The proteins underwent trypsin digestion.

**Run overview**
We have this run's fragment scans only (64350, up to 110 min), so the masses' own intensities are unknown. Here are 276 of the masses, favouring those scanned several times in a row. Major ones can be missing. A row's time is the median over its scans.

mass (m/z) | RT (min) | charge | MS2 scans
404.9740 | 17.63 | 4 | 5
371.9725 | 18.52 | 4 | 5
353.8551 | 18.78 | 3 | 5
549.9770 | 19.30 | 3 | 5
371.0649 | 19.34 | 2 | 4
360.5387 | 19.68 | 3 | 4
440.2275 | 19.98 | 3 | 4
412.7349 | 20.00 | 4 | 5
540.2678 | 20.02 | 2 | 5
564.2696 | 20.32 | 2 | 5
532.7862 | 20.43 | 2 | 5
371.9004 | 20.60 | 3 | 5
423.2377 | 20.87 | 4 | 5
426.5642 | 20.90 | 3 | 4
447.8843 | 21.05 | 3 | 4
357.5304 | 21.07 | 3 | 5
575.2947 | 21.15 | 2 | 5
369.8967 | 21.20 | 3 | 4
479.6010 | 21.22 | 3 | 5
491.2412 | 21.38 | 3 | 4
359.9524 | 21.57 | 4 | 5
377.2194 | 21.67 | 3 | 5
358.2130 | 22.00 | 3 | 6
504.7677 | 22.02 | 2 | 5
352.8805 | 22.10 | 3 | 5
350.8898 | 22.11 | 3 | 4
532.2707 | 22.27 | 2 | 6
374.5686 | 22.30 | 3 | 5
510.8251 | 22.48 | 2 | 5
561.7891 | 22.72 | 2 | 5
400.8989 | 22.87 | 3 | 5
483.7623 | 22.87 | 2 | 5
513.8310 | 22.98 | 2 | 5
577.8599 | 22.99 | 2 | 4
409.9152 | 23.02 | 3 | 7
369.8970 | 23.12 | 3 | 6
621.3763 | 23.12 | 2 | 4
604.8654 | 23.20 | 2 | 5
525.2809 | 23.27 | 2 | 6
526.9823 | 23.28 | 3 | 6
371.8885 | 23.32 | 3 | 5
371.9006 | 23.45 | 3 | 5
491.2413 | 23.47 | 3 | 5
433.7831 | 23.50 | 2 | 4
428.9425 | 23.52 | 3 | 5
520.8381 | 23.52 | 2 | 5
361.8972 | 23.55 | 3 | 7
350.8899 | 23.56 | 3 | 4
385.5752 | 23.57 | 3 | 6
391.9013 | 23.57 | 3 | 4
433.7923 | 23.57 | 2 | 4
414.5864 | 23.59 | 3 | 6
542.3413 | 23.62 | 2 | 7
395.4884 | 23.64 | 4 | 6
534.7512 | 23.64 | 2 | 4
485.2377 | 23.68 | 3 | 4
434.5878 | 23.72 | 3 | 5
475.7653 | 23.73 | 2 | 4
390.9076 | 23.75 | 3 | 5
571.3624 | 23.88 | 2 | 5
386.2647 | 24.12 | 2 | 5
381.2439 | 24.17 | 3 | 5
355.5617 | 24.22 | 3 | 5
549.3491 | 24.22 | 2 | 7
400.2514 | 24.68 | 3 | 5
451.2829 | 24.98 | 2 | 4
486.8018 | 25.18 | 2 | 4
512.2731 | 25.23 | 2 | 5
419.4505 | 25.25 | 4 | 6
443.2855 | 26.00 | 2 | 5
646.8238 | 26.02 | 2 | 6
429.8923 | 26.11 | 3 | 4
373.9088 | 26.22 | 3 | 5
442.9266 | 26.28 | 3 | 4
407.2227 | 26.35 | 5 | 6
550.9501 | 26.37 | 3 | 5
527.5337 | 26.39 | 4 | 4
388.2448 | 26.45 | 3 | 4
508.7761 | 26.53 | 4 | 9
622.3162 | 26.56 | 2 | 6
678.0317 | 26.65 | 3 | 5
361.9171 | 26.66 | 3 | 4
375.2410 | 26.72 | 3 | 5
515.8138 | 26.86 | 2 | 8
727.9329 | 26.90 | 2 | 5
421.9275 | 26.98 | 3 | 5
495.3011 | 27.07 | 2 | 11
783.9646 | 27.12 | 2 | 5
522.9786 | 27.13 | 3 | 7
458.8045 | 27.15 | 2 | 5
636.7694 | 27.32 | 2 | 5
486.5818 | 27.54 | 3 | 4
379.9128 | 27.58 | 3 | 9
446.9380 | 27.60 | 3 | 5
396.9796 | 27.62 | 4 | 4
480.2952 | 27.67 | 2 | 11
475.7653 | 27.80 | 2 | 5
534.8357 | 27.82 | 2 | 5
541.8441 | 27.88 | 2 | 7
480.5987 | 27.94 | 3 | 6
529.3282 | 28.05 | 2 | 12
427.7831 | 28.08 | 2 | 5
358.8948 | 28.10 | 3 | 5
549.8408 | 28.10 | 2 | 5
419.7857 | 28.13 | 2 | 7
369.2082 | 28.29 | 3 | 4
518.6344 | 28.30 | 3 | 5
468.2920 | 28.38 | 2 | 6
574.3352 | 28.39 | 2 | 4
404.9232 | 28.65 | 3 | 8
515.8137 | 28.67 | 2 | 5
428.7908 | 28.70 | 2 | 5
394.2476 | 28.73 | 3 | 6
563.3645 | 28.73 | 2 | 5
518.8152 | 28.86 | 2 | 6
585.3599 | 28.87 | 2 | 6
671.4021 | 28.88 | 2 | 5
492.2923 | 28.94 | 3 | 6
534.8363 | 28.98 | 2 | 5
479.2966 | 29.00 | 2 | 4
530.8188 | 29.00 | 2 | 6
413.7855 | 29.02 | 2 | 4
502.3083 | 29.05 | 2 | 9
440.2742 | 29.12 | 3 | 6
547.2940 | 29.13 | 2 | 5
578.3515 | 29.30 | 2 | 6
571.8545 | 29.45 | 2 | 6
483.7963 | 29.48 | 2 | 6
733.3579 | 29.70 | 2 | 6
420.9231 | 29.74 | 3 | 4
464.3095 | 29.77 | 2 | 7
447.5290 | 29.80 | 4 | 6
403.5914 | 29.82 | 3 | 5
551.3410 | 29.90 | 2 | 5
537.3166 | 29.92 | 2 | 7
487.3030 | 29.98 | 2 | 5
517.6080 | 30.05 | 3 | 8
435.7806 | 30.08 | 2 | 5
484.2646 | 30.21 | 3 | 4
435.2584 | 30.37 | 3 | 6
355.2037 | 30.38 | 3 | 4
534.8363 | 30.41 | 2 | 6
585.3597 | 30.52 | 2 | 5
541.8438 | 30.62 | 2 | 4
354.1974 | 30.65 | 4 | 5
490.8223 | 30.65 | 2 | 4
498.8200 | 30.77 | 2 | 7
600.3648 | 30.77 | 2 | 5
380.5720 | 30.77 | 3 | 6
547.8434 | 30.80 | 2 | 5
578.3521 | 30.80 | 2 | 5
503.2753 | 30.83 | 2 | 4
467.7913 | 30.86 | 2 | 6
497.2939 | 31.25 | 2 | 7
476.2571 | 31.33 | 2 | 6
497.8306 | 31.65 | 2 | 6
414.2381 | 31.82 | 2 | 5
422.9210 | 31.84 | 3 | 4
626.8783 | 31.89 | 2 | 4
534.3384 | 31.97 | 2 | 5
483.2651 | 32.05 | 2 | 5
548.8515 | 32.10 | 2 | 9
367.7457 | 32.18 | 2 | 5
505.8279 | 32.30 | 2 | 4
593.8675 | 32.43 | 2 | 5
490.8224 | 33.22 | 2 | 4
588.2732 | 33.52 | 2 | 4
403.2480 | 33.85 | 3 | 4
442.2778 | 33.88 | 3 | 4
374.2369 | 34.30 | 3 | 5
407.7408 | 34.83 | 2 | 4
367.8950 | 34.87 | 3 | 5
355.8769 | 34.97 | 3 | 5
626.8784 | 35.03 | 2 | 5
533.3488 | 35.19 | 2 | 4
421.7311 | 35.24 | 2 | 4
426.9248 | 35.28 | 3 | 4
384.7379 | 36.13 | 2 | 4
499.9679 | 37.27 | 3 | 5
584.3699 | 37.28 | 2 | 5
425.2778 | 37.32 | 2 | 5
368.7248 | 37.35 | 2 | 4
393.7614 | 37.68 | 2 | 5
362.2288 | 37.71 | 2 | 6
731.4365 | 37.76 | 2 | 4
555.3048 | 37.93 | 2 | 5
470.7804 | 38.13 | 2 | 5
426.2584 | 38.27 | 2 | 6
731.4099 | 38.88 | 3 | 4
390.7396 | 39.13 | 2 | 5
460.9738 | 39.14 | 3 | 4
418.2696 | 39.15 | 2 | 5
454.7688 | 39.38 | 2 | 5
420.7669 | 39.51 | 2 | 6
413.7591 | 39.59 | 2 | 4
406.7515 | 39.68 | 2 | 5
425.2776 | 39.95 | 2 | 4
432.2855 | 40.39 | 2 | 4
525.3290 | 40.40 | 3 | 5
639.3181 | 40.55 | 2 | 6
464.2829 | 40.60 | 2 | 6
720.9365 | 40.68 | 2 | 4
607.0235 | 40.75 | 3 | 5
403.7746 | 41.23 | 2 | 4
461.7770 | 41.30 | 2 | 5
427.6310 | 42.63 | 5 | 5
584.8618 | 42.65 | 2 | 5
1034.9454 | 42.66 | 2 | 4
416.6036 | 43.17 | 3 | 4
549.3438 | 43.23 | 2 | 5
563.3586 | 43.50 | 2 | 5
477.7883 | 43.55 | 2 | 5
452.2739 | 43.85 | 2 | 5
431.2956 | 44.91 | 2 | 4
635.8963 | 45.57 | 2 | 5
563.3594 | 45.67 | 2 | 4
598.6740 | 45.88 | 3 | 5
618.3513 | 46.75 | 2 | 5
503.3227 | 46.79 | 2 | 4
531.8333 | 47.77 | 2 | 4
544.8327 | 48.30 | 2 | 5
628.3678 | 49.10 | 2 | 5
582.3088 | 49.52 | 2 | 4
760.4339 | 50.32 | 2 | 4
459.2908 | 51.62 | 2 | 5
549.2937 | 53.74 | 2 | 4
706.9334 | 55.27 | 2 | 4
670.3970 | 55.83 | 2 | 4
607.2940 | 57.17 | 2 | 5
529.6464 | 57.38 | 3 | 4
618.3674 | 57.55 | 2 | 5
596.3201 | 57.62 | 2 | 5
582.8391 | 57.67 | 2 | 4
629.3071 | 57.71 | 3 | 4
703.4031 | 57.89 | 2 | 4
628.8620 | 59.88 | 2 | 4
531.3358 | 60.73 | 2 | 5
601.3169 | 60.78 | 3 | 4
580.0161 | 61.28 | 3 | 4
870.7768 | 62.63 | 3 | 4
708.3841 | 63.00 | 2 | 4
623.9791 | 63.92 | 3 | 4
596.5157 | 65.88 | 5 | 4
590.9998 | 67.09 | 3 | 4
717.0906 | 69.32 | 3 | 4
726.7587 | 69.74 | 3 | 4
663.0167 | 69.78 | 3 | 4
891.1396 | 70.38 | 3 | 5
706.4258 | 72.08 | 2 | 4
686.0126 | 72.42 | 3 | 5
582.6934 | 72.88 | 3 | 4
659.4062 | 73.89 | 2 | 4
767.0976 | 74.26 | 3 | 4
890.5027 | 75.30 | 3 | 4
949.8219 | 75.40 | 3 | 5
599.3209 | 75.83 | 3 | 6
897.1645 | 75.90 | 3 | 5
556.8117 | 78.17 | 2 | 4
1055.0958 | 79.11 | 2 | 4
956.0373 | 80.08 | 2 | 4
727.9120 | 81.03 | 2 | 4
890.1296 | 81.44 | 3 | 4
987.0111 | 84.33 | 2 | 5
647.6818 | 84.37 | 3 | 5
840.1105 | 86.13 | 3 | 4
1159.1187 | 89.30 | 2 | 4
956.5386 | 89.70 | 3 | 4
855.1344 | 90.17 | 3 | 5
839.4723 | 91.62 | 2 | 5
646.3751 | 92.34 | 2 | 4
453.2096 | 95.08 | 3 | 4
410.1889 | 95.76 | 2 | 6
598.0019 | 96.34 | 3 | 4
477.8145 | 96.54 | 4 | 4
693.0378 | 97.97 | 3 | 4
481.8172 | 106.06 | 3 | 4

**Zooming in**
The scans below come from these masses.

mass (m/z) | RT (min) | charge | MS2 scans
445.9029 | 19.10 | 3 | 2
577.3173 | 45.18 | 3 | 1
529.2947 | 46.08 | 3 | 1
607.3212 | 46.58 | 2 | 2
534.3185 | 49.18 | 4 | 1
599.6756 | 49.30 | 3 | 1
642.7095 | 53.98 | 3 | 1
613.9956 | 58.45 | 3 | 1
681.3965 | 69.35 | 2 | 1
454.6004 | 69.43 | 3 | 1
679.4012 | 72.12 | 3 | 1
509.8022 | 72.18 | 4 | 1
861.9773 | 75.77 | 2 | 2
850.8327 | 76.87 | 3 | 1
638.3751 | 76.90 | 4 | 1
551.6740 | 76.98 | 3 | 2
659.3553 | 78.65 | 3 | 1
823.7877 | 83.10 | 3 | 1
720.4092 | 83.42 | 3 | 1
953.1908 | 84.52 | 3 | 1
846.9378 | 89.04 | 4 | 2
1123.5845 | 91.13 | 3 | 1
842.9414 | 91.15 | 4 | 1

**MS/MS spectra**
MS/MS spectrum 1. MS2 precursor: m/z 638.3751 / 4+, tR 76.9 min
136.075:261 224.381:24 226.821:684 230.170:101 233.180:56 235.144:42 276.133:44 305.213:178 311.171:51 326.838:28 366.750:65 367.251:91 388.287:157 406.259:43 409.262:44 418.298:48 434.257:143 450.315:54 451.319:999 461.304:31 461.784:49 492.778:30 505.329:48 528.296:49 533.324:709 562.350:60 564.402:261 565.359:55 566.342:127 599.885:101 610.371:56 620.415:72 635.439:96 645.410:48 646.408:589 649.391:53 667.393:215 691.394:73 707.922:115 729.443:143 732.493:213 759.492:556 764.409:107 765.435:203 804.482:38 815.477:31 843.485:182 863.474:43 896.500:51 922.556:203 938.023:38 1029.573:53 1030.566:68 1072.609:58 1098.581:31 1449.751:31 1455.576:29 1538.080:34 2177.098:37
Best candidate: [TMTpro]-VEIIYVDSEK[TMTpro]VTDK[TMTpro]
Posterior probability: 98%
Annotated peaks: 136.075 [immonium Y]; 305.213 [whole tag]; 451.319 [y1+]; 505.329 [a2+]; 533.324 [b2+]; 562.350 [internal EK[TMTpro]]; 566.342 [y2+]; 599.885 [y5++]; 646.408 [b3+]; 667.393 [y3+]; 707.922 [y7++]; 759.492 [b4+]; 764.409 [internal DSEK[TMTpro]]; 765.435 [y8++]; 896.500 [y10++]; 922.556 [b5+]

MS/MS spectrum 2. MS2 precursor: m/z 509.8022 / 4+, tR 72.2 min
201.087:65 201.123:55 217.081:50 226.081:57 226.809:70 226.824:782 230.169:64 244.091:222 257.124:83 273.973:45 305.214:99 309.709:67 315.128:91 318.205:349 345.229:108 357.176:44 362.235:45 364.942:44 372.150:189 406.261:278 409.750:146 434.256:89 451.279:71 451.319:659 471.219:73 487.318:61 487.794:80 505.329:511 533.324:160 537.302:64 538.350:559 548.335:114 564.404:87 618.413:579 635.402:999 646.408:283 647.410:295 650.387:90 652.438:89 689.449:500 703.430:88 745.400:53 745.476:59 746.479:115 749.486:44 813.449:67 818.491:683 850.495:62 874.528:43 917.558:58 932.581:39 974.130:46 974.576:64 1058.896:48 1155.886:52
Best candidate: [TMTpro]-TVLAEVGAQDIPSK[TMTpro]
Posterior probability: 99%
Annotated peaks: 201.087 [internal AE]; 244.091 [internal QD]; 257.124 [internal GAQ]; 305.214 [whole tag]; 315.128 [internal AQD]; 318.205 [y3++]; 357.176 [internal QDI]; 372.150 [internal GAQD]; 406.261 [b1+]; 451.319 [y1+]; 487.318 [b2-H2O+]; 505.329 [b2+]; 538.350 [y2+]; 618.413 [b3+]; 635.402 [y3+]; 689.449 [b4+]; 818.491 [b5+]; 917.558 [b6+]; 974.576 [b7+]

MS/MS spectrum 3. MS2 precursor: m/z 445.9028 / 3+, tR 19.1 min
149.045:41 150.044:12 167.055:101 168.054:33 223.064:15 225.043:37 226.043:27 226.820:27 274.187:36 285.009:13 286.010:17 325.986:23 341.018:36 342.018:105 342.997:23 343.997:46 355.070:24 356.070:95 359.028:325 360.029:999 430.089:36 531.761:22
Best candidate: [TMTpro]-RQDENDVR
Posterior probability: 60%
Annotated peaks: 274.187 [y2+]; 531.761 [b6++]

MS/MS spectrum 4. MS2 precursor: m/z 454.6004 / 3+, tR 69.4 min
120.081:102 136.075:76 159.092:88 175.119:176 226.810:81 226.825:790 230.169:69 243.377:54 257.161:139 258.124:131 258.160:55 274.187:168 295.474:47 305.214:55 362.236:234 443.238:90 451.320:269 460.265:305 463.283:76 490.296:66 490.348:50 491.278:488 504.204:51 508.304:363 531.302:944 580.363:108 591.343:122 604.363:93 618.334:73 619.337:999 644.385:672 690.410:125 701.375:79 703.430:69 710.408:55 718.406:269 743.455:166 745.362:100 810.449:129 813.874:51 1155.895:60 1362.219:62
Best candidate: [TMTpro]-GEQVIAWVR
Posterior probability: 99%
Annotated peaks: 159.092 [immonium W]; 175.119 [y1+]; 257.161 [y2-NH3+]; 258.124 [internal AW]; 274.187 [y2+]; 305.214 [whole tag]; 362.236 [b1+]; 443.238 [y3-NH3+]; 460.265 [y3+]; 463.283 [a2+]; 491.278 [b2+]; 531.302 [y4+]; 591.343 [a3+]; 619.337 [b3+]; 644.385 [y5+]; 690.410 [a4+]; 701.375 [b4-NH3+]; 718.406 [b4+]; 743.455 [y6+]

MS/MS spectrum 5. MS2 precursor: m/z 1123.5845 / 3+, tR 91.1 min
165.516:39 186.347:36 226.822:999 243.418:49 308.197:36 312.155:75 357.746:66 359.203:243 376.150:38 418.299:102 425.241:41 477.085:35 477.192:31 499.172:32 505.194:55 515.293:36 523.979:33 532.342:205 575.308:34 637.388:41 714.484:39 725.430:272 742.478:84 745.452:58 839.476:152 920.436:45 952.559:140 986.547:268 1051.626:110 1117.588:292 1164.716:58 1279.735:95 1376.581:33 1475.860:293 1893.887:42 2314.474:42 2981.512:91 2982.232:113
Best candidate: [TMTpro]-INPIEDMPYDENGTPVDIVLNPLGVPSR
Posterior probability: 99%
Annotated peaks: 312.155 [internal PVD]; 359.203 [y3+]; 376.150 [internal PYD]; 418.299 [b1+]; 425.241 [internal PVDI]; 505.194 [internal PYDE]; 515.293 [y5+]; 532.342 [b2+]; 637.388 [internal PVDIVL]; 714.484 [a4+]; 725.430 [y7+]; 742.478 [b4+]; 839.476 [y8+]; 952.559 [y9+]; 986.547 [b6+]; 1051.626 [y10+]; 1117.588 [b7+]; 1164.716 [y11+]; 1279.735 [y12+]; 1475.860 [y14+]; 1893.887 [b14+]

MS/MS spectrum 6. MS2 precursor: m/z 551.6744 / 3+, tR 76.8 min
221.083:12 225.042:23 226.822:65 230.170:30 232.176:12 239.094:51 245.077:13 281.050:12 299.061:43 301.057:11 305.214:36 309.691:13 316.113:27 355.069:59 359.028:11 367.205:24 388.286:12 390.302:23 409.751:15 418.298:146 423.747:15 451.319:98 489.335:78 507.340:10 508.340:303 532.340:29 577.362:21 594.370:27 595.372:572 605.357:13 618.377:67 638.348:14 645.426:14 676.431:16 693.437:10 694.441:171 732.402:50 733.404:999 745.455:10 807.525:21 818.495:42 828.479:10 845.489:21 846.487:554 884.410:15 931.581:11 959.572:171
Best candidate: [TMTpro]-IAEDILVSGK[TMTpro]
Posterior probability: 99%
Annotated peaks: 245.077 [internal ED]; 305.214 [whole tag]; 316.113 [internal AED]; 390.302 [a1+]; 418.298 [b1+]; 451.319 [y1+]; 489.335 [b2+]; 508.340 [y2+]; 577.362 [y3-H2O+]; 595.372 [y3+]; 618.377 [b3+]; 676.431 [y4-H2O+]; 694.441 [y4+]; 733.404 [b4+]; 807.525 [y5+]; 818.495 [a5+]; 828.479 [b5-H2O+]; 846.487 [b5+]; 931.581 [a6+]; 959.572 [b6+]

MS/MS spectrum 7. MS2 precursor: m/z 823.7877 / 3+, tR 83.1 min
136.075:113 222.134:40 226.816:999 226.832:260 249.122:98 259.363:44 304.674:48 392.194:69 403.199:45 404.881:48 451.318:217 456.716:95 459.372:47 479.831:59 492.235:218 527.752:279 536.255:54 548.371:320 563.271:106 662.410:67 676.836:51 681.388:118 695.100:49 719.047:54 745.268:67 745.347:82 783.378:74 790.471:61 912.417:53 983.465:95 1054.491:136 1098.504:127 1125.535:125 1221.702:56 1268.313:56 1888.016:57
Best candidate: [TMTpro]-EDYAEAAAQVLTLQNPK[TMTpro]
Posterior probability: 99%
Annotated peaks: 136.075 [immonium Y]; 451.318 [y1+]; 548.371 [y2+]; 662.410 [y3+]; 783.378 [b4+]; 790.471 [y4+]; 912.417 [b5+]; 983.465 [b6+]; 1054.491 [b7+]; 1125.535 [b8+]

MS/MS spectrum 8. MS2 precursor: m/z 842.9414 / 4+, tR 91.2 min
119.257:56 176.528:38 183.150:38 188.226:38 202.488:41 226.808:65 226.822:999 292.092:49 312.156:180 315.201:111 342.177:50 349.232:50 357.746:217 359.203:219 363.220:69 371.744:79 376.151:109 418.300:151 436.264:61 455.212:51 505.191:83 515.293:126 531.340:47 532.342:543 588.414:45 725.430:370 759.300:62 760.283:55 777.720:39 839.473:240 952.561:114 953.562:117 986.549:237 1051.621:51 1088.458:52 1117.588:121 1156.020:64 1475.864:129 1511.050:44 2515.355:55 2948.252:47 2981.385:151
The same neutral mass as scan 5, in a different charge state and at about the same time. Recurring here: that scan's b7+, y3+, y5+, y7+, y8+, y9+, y10+ and y14+.
Best candidate: [TMTpro]-INPIEDMPYDENGTPVDIVLNPLGVPSR
Posterior probability: 90%
Annotated peaks: 312.156 [internal PVD]; 342.177 [y3-NH3+]; 359.203 [y3+]; 363.220 [y7++]; 376.151 [internal PYD]; 418.300 [b1+]; 455.212 [internal PIED]; 505.191 [internal PYDE]; 515.293 [y5+]; 532.342 [b2+]; 725.430 [y7+]; 839.473 [y8+]; 952.561 [y9+]; 953.562 [y9+ isotope]; 986.549 [b6+]; 1051.621 [y10+]; 1117.588 [b7+]; 1475.864 [y14+]

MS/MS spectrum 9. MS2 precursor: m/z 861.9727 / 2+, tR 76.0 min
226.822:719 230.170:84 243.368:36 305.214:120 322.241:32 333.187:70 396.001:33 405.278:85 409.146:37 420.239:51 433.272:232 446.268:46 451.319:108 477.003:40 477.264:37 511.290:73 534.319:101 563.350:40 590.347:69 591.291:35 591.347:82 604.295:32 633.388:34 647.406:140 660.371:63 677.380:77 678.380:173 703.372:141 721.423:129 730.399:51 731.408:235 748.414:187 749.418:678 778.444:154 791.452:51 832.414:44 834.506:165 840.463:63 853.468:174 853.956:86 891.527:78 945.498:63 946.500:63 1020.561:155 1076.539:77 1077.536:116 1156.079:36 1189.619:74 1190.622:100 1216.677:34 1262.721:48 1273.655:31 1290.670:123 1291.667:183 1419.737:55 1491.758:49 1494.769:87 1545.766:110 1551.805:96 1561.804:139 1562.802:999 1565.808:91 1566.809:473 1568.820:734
Best candidate: [TMTpro]-QTLMLELQEASR
Posterior probability: 99%
Annotated peaks: 305.214 [whole tag]; 333.187 [y3+]; 405.278 [a1+]; 433.272 [b1+]; 534.319 [b2+]; 647.406 [b3+]; 703.372 [y6+]; 778.444 [b4+]; 832.414 [y7+]; 891.527 [b5+]; 945.498 [y8+]; 946.500 [y8+ isotope]; 1020.561 [b6+]; 1076.539 [y9+]; 1189.619 [y10+]; 1190.622 [y10+ isotope]; 1290.670 [y11+]; 1291.667 [y11+ isotope]

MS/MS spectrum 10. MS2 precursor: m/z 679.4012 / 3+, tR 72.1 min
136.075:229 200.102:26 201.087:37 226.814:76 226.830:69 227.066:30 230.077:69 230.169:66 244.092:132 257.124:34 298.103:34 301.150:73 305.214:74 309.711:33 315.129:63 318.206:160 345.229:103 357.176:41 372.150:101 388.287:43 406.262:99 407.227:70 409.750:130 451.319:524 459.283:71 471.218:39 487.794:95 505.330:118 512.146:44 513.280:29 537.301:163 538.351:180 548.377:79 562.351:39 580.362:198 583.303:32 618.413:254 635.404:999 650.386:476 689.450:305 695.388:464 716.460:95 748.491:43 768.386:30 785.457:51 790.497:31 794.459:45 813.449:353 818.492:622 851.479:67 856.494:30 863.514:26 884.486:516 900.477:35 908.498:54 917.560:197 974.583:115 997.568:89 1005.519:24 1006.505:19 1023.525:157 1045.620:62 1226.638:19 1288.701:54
Same neutral mass as scan 2, at another charge and at about the same time. Recurring here: scan 2's b4+, b5+, b6+, b7+, y1+, y2+, y3+ and y3++.
Best candidate: [TMTpro]-TVLAEVGAQDIPSK[TMTpro]
Posterior probability: 99%
Annotated peaks: 200.102 [internal AQ]; 201.087 [internal AE]; 244.092 [internal QD]; 257.124 [internal GAQ]; 305.214 [whole tag]; 315.129 [internal AQD]; 318.206 [y3++]; 357.176 [internal QDI]; 372.150 [internal GAQD]; 406.262 [b1+]; 451.319 [y1+]; 505.330 [b2+]; 538.351 [y2+]; 618.413 [b3+]; 635.404 [y3+]; 689.450 [b4+]; 748.491 [y4+]; 790.497 [a5+]; 818.492 [b5+]; 863.514 [y5+]; 917.560 [b6+]; 974.583 [b7+]; 1045.620 [b8+]; 1288.701 [b10+]

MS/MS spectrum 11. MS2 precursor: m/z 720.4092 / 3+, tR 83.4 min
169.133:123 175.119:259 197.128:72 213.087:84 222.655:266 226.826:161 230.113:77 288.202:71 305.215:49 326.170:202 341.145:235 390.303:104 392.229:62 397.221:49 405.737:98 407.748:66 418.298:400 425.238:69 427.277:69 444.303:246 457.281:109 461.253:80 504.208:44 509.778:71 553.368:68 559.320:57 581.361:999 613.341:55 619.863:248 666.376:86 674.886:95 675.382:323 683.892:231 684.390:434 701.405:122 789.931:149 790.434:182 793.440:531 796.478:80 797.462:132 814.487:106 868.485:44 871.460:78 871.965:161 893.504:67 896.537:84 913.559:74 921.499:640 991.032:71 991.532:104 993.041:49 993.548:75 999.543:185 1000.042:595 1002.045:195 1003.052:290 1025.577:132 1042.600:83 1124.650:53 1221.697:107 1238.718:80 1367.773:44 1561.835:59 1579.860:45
Best candidate: [TMTpro]-LYPDQPVEVLAADLRR
Posterior probability: 99%
Annotated peaks: 169.133 [internal PV-CO]; 175.119 [y1+]; 197.128 [internal PV]; 213.087 [internal PD]; 222.655 [y3++]; 305.215 [whole tag]; 326.170 [internal PVE]; 341.145 [internal PDQ]; 390.303 [a1+]; 407.748 [y7++]; 418.298 [b1+]; 425.238 [internal PVEV]; 427.277 [y3-NH3+]; 444.303 [y3+]; 457.281 [y8++]; 504.208 [internal YPDQ]; 553.368 [a2+]; 581.361 [b2+]; 613.341 [y5-NH3+]; 619.863 [y11++]; 674.886 [y12-H2O++]; 675.382 [y12-NH3++]; 683.892 [y12++]; 701.405 [y6+]; 789.931 [y14++]; 790.434 [y14++ isotope]; 793.440 [b4+]; 796.478 [y7-H2O+]; 797.462 [y7-NH3+]; 814.487 [y7+]; 871.460 [y15++]; 871.965 [y15++ isotope]; 893.504 [a5+]; 896.537 [y8-NH3+]; 913.559 [y8+]; 921.499 [b5+]; 1025.577 [y9-NH3+]; 1042.600 [y9+]; 1124.650 [y10-NH3+]; 1221.697 [y11-NH3+]; 1238.718 [y11+]; 1561.835 [y14-NH3+]

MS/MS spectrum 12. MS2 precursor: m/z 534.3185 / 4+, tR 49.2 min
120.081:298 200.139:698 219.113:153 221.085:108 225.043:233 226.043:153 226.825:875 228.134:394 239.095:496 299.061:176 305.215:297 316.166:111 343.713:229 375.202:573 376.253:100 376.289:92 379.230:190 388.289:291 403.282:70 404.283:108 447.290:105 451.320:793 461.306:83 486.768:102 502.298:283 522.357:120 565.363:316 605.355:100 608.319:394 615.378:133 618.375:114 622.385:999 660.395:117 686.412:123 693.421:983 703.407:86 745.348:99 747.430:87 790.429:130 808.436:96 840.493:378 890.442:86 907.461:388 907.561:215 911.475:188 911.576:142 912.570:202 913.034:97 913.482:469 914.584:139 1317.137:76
Best candidate: no reliable match

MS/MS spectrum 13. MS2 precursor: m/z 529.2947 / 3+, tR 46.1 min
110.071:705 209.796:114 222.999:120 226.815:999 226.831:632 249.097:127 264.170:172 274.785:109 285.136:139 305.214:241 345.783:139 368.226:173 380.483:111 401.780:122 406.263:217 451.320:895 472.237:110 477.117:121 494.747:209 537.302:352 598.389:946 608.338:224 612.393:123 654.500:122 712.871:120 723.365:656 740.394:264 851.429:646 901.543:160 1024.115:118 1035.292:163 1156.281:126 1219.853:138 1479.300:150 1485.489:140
Best candidate: [TMTpro]-TMADQHFK[TMTpro]
Posterior probability: 99%
Annotated peaks: 110.071 [immonium H]; 285.136 [internal HF]; 305.214 [whole tag]; 368.226 [y3++]; 406.263 [b1+]; 451.320 [y1+]; 494.747 [b6++]; 537.302 [b2+]; 598.389 [y2+]; 608.338 [b3+]; 723.365 [b4+]; 851.429 [b5+]

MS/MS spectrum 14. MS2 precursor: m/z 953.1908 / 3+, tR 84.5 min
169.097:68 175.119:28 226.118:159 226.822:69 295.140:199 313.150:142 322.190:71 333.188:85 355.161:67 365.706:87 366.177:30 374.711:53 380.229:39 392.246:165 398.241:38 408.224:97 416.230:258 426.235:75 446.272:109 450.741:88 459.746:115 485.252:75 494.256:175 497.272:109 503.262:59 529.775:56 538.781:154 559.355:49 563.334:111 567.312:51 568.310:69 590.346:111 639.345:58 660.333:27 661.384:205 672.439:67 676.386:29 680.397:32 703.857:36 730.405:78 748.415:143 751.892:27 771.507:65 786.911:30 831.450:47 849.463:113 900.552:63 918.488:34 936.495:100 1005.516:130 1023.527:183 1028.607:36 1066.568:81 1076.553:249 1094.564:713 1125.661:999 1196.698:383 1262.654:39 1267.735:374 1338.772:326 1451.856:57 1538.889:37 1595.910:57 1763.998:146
Best candidate: [TMTpro]-SPTASTSSAPAGSLAAAPQEVLIIASR
Posterior probability: 99%
Annotated peaks: 169.097 [internal AP]; 175.119 [y1+]; 226.118 [internal PQ]; 313.150 [internal PAGS]; 333.188 [y3+]; 355.161 [internal PQE]; 392.246 [b1+]; 426.235 [internal PAGSL]; 446.272 [y4+]; 497.272 [internal PAGSLA]; 559.355 [y5+]; 563.334 [y10++]; 567.312 [internal PQEVL]; 590.346 [b3+]; 661.384 [b4+]; 672.439 [y6+]; 680.397 [internal PQEVLI]; 730.405 [b5-H2O+]; 748.415 [b5+]; 771.507 [y7+]; 831.450 [b6-H2O+]; 849.463 [b6+]; 900.552 [y8+]; 918.488 [b7-H2O+]; 936.495 [b7+]; 1005.516 [b8-H2O+]; 1023.527 [b8+]; 1028.607 [y9+]; 1066.568 [a9+]; 1076.553 [b9-H2O+]; 1094.564 [b9+]; 1125.661 [y10+]; 1196.698 [y11+]; 1262.654 [b11+]; 1267.735 [y12+]; 1338.772 [y13+]; 1451.856 [y14+]; 1538.889 [y15+]; 1595.910 [y16+]; 1763.998 [y18+]

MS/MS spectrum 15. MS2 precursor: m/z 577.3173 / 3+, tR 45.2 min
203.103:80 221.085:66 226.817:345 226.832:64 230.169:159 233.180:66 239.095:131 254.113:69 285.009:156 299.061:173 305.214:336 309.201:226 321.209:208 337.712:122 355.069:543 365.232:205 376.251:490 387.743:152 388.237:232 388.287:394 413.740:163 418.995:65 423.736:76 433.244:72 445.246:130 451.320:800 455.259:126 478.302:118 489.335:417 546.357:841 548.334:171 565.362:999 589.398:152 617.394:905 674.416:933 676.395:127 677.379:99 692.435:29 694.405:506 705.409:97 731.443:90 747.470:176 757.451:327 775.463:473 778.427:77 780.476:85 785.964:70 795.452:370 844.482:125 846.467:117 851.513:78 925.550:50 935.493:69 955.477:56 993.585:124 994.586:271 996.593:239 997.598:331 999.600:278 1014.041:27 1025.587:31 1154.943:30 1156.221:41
Best candidate: [TMTpro]-ALGAGTC[Carbamidomethyl]TENK[TMTpro]
Posterior probability: 99%
Annotated peaks: 305.214 [whole tag]; 376.251 [b1+]; 451.320 [y1+]; 489.335 [b2+]; 546.357 [b3+]; 548.334 [y2-NH3+]; 565.362 [y2+]; 589.398 [a4+]; 617.394 [b4+]; 674.416 [b5+]; 676.395 [y3-H2O+]; 677.379 [y3-NH3+]; 694.405 [y3+]; 747.470 [a6+]; 757.451 [b6-H2O+]; 775.463 [b6+]; 778.427 [y4-NH3+]; 795.452 [y4+]; 935.493 [b7+]; 955.477 [y5+]

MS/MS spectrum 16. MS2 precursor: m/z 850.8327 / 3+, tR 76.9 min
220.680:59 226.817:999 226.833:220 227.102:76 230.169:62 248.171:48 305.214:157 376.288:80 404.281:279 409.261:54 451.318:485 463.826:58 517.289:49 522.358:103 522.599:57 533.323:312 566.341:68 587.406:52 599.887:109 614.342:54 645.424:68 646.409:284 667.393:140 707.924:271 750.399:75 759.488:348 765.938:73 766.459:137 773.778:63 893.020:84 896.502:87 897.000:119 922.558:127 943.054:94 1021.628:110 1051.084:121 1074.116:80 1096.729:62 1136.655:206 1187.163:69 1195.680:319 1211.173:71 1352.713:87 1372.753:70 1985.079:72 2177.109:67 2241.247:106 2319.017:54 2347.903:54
The same neutral mass as scan 1, at another charge and at about the same time. The peaks in common include that scan's b4+, b5+, y1+, y2+, y3+, y5++, y7++ and y10++.
Best candidate: [TMTpro]-VEIIYVDSEK[TMTpro]VTDK[TMTpro]
Posterior probability: 99%
Annotated peaks: 305.214 [whole tag]; 376.288 [a1+]; 404.281 [b1+]; 451.318 [y1+]; 533.323 [b2+]; 566.341 [y2+]; 599.887 [y5++]; 646.409 [b3+]; 667.393 [y3+]; 707.924 [y7++]; 759.488 [b4+]; 766.459 [y4+]; 893.020 [b10++]; 896.502 [y10++]; 897.000 [y10++ isotope]; 922.558 [b5+]; 1021.628 [b6+]; 1074.116 [y13++]; 1136.655 [b7+]; 1352.713 [b9+]

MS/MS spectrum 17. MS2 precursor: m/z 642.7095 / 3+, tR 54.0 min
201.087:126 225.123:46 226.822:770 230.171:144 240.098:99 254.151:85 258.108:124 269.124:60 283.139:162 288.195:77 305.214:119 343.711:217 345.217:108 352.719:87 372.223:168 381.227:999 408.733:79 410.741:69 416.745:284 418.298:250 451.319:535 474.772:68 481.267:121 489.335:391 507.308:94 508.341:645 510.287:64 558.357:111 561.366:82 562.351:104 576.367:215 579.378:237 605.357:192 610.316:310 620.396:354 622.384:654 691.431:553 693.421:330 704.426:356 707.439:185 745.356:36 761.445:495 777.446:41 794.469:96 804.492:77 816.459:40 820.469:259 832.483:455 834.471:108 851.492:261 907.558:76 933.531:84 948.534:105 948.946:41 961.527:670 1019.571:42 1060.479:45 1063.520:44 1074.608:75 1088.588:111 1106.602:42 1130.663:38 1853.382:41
Best candidate: [TMTpro]-TTIAEQASLQQK[TMTpro]
Posterior probability: 99%
Annotated peaks: 305.214 [whole tag]; 451.319 [y1+]; 507.308 [b2+]; 561.366 [y2-H2O+]; 562.351 [y2-NH3+]; 579.378 [y2+]; 620.396 [b3+]; 691.431 [b4+]; 707.439 [y3+]; 820.469 [b5+]; 907.558 [y5+]; 948.534 [b6+]; 1019.571 [b7+]; 1088.588 [b8-H2O+]; 1106.602 [b8+]
Likely also present: [TMTpro]-LASQGAELGTANGK[TMTpro] [z=3] - 489.335 [b2+]; 508.341 [y2+]; 576.367 [b3+]; 622.384 [y3+]; 693.421 [y4+]; 704.426 [b4+]; 761.445 [b5+]; 794.469 [y5+]; 832.483 [b6+]; 851.492 [y6+]; 961.527 [b7+]; 1074.608 [b8+]

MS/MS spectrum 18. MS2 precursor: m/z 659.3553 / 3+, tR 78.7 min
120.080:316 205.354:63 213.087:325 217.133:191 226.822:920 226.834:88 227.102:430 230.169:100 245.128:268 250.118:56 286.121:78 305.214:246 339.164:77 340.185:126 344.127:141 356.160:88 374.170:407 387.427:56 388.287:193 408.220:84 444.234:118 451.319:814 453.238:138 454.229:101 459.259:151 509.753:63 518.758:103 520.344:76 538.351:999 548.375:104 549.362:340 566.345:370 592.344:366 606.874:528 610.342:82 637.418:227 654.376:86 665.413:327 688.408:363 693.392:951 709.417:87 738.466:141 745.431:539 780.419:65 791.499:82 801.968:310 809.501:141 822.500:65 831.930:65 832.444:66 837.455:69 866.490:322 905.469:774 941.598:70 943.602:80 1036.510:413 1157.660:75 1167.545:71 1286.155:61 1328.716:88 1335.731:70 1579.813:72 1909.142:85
Best candidate: [TMTpro]-CIATPDMMATVSK[TMTpro]
Posterior probability: 99%
Annotated peaks: 305.214 [whole tag]; 344.127 [internal PDM]; 408.220 [b1+]; 451.319 [y1+]; 520.344 [y2-H2O+]; 538.351 [y2+]; 592.344 [b3+]; 637.418 [y3+]; 693.392 [b4+]; 738.466 [y4+]; 791.499 [y5-H2O+]; 809.501 [y5+]; 905.469 [b6+]; 1036.510 [b7+]; 1167.545 [b8+]

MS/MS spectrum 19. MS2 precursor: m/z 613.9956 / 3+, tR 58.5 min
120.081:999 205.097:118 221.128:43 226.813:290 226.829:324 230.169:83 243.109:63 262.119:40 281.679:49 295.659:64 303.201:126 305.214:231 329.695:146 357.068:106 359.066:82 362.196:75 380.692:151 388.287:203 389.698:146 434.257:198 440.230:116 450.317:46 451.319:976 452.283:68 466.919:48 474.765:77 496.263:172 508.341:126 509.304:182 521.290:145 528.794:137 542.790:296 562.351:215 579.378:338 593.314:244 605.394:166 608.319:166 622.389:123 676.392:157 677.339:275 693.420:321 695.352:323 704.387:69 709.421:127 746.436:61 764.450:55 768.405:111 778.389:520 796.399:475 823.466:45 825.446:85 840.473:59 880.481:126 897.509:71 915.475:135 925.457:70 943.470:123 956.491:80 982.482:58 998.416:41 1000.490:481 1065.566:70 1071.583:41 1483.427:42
Best candidate: [TMTpro]-ESSSTFGFNQK[TMTpro]
Posterior probability: 99%
Annotated peaks: 120.081 [immonium F]; 205.097 [internal FG]; 243.109 [internal NQ]; 262.119 [internal FN]; 281.679 [y2-NH3++]; 305.214 [whole tag]; 434.257 [b1+]; 451.319 [y1+]; 521.290 [b2+]; 562.351 [y2-NH3+]; 579.378 [y2+]; 608.319 [b3+]; 676.392 [y3-NH3+]; 677.339 [b4-H2O+]; 693.420 [y3+]; 695.352 [b4+]; 768.405 [a5+]; 778.389 [b5-H2O+]; 796.399 [b5+]; 823.466 [y4-NH3+]; 880.481 [y5-NH3+]; 897.509 [y5+]; 915.475 [a6+]; 925.457 [b6-H2O+]; 943.470 [b6+]; 982.482 [b7-H2O+]; 1000.490 [b7+]
Likely also present: [TMTpro]-FGISMDEC[Carbamidomethyl]PPSHR [z=3] - 496.263 [y4+]; 509.304 [b2+]; 593.314 [y5+]; 622.389 [b3+]; 709.421 [b4+]

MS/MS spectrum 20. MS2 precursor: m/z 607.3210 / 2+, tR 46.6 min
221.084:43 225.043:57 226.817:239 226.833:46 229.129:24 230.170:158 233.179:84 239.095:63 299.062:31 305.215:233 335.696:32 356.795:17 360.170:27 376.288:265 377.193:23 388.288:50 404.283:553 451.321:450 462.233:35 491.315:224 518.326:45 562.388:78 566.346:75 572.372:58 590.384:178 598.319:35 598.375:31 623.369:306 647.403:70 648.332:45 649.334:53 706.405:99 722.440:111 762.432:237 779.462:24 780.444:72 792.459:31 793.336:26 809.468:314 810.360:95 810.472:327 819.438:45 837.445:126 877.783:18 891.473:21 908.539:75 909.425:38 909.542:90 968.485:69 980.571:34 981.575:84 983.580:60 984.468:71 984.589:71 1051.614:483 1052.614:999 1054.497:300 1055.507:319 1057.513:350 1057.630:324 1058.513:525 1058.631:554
Best candidate: [TMTpro]-VNTSMMAR
Posterior probability: 90%
Annotated peaks: 229.129 [y2-NH3+]; 305.215 [whole tag]; 360.170 [y3-NH3+]; 376.288 [a1+]; 377.193 [y3+]; 404.283 [b1+]; 518.326 [b2+]; 598.319 [prec-H2O++]; 706.405 [b4+]; 793.336 [y7-NH3+]; 810.360 [y7+]; 819.438 [b5-H2O+]; 837.445 [b5+]; 968.485 [b6+]

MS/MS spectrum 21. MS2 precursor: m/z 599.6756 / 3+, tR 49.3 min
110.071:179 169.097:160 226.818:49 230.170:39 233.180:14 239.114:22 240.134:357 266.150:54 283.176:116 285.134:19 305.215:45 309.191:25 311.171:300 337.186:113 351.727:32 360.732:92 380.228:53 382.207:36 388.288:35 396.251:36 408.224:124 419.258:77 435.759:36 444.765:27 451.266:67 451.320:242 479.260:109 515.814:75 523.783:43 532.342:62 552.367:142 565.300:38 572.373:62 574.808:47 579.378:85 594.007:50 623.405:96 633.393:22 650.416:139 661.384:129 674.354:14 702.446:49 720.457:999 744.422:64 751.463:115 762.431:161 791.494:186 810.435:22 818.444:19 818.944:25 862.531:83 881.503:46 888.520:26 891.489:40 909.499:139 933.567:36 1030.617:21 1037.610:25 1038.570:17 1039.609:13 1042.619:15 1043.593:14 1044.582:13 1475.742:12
Best candidate: [TMTpro]-NIETFHTAQK[TMTpro]
Posterior probability: 99%
Annotated peaks: 110.071 [immonium H]; 305.215 [whole tag]; 419.258 [b1+]; 435.759 [y5-H2O++]; 444.765 [y5++]; 451.320 [y1+]; 523.783 [b6++]; 532.342 [b2+]; 565.300 [b7-H2O++]; 579.378 [y2+]; 594.007 [prec-NH3+++]; 633.393 [a3+]; 650.416 [y3+]; 661.384 [b3+]; 744.422 [b4-H2O+]; 751.463 [y4+]; 762.431 [b4+]; 881.503 [a5+]; 888.520 [y5+]; 891.489 [b5-H2O+]; 909.499 [b5+]

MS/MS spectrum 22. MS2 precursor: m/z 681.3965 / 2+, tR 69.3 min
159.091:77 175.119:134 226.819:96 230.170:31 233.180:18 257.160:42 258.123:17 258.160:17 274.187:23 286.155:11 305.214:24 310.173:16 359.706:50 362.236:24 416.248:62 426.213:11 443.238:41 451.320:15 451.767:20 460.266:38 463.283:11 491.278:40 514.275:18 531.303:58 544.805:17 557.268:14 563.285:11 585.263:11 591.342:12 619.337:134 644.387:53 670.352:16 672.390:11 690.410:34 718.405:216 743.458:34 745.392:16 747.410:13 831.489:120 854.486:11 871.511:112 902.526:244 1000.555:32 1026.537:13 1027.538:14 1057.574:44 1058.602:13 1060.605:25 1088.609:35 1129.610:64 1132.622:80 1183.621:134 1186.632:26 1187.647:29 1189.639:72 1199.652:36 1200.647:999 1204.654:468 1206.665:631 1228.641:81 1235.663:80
Same neutral mass as scan 4, in a different charge state and at about the same time. Recurring here: scan 4's b3+, b4+, y1+, y2+, y3+, y4+, y5+ and y6+.
Best candidate: [TMTpro]-GEQVIAWVR
Posterior probability: 99%
Annotated peaks: 159.091 [immonium W]; 175.119 [y1+]; 257.160 [y2-NH3+]; 274.187 [y2+]; 305.214 [whole tag]; 362.236 [b1+]; 443.238 [y3-NH3+]; 460.266 [y3+]; 463.283 [a2+]; 491.278 [b2+]; 514.275 [y4-NH3+]; 531.303 [y4+]; 591.342 [a3+]; 619.337 [b3+]; 644.387 [y5+]; 672.390 [prec-H2O++]; 690.410 [a4+]; 718.405 [b4+]; 743.458 [y6+]; 831.489 [b5+]; 854.486 [y7-NH3+]; 871.511 [y7+]; 902.526 [b6+]; 1000.555 [y8+]; 1060.605 [a7+]; 1088.609 [b7+]

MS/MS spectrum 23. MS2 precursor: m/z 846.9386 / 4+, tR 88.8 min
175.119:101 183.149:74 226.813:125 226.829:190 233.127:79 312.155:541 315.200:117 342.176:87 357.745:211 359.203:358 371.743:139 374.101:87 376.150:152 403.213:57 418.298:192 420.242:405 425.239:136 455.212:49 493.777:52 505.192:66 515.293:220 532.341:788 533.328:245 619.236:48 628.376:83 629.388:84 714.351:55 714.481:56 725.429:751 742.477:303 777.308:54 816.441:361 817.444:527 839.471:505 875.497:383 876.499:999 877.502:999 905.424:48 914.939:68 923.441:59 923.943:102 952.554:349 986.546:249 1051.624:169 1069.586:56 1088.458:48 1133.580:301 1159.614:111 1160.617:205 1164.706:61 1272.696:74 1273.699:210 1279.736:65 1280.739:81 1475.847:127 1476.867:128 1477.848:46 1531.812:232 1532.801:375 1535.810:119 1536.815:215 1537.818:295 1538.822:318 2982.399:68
Against scan 8, the neutral mass is about 15.99 Da heavier. The peaks in common include that scan's b6+, y3+, y5+, y7+, y8+, y9+, y10+ and y14+. Shifted by that mass: scan 8's b7+ to 1133.580.
Best candidate: [TMTpro]-INPIEDM[Oxidation]PYDENGTPVDIVLNPLGVPSR
Posterior probability: 99%
Annotated peaks: 175.119 [y1+]; 312.155 [internal PVD]; 342.176 [y3-NH3+]; 359.203 [y3+]; 376.150 [internal PYD]; 418.298 [b1+]; 420.242 [y8++]; 425.239 [internal PVDI]; 455.212 [internal PIED]; 505.192 [internal IEDM[Oxidation]]; 515.293 [y5+]; 532.341 [b2+]; 619.236 [internal PYDEN]; 628.376 [y6+]; 629.388 [b3+]; 714.481 [a4+]; 725.429 [y7+]; 742.477 [b4+]; 839.471 [y8+]; 952.554 [y9+]; 986.546 [b6+]; 1051.624 [y10+]; 1069.586 [b7-CH4SO+]; 1133.580 [b7+]; 1164.706 [y11+]; 1279.736 [y12+]; 1280.739 [y12+ isotope]; 1475.847 [y14+]

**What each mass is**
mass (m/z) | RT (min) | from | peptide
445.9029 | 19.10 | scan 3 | [TMTpro]-RQDENDVR (uncertain)
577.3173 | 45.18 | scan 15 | [TMTpro]-ALGAGTC[Carbamidomethyl]TENK[TMTpro]
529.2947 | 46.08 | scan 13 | [TMTpro]-TMADQHFK[TMTpro]
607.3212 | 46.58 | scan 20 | [TMTpro]-VNTSMMAR
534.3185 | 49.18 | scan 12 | unknown
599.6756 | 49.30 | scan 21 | [TMTpro]-NIETFHTAQK[TMTpro]
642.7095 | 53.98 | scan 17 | [TMTpro]-TTIAEQASLQQK[TMTpro]
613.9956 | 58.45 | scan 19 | [TMTpro]-ESSSTFGFNQK[TMTpro]
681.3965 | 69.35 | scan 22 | [TMTpro]-GEQVIAWVR
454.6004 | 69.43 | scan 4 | [TMTpro]-GEQVIAWVR
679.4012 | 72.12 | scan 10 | [TMTpro]-TVLAEVGAQDIPSK[TMTpro]
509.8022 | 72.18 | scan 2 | [TMTpro]-TVLAEVGAQDIPSK[TMTpro]
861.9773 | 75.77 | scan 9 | [TMTpro]-QTLMLELQEASR
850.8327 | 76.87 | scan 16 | [TMTpro]-VEIIYVDSEK[TMTpro]VTDK[TMTpro]
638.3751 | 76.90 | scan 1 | [TMTpro]-VEIIYVDSEK[TMTpro]VTDK[TMTpro]
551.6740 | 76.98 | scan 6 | [TMTpro]-IAEDILVSGK[TMTpro]
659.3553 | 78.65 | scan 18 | [TMTpro]-CIATPDMMATVSK[TMTpro]
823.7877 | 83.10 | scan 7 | [TMTpro]-EDYAEAAAQVLTLQNPK[TMTpro]
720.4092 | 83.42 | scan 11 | [TMTpro]-LYPDQPVEVLAADLRR
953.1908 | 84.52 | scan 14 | [TMTpro]-SPTASTSSAPAGSLAAAPQEVLIIASR
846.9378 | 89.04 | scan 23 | [TMTpro]-INPIEDM[Oxidation]PYDENGTPVDIVLNPLGVPSR
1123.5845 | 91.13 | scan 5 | [TMTpro]-INPIEDMPYDENGTPVDIVLNPLGVPSR
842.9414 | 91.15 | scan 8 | [TMTpro]-INPIEDMPYDENGTPVDIVLNPLGVPSR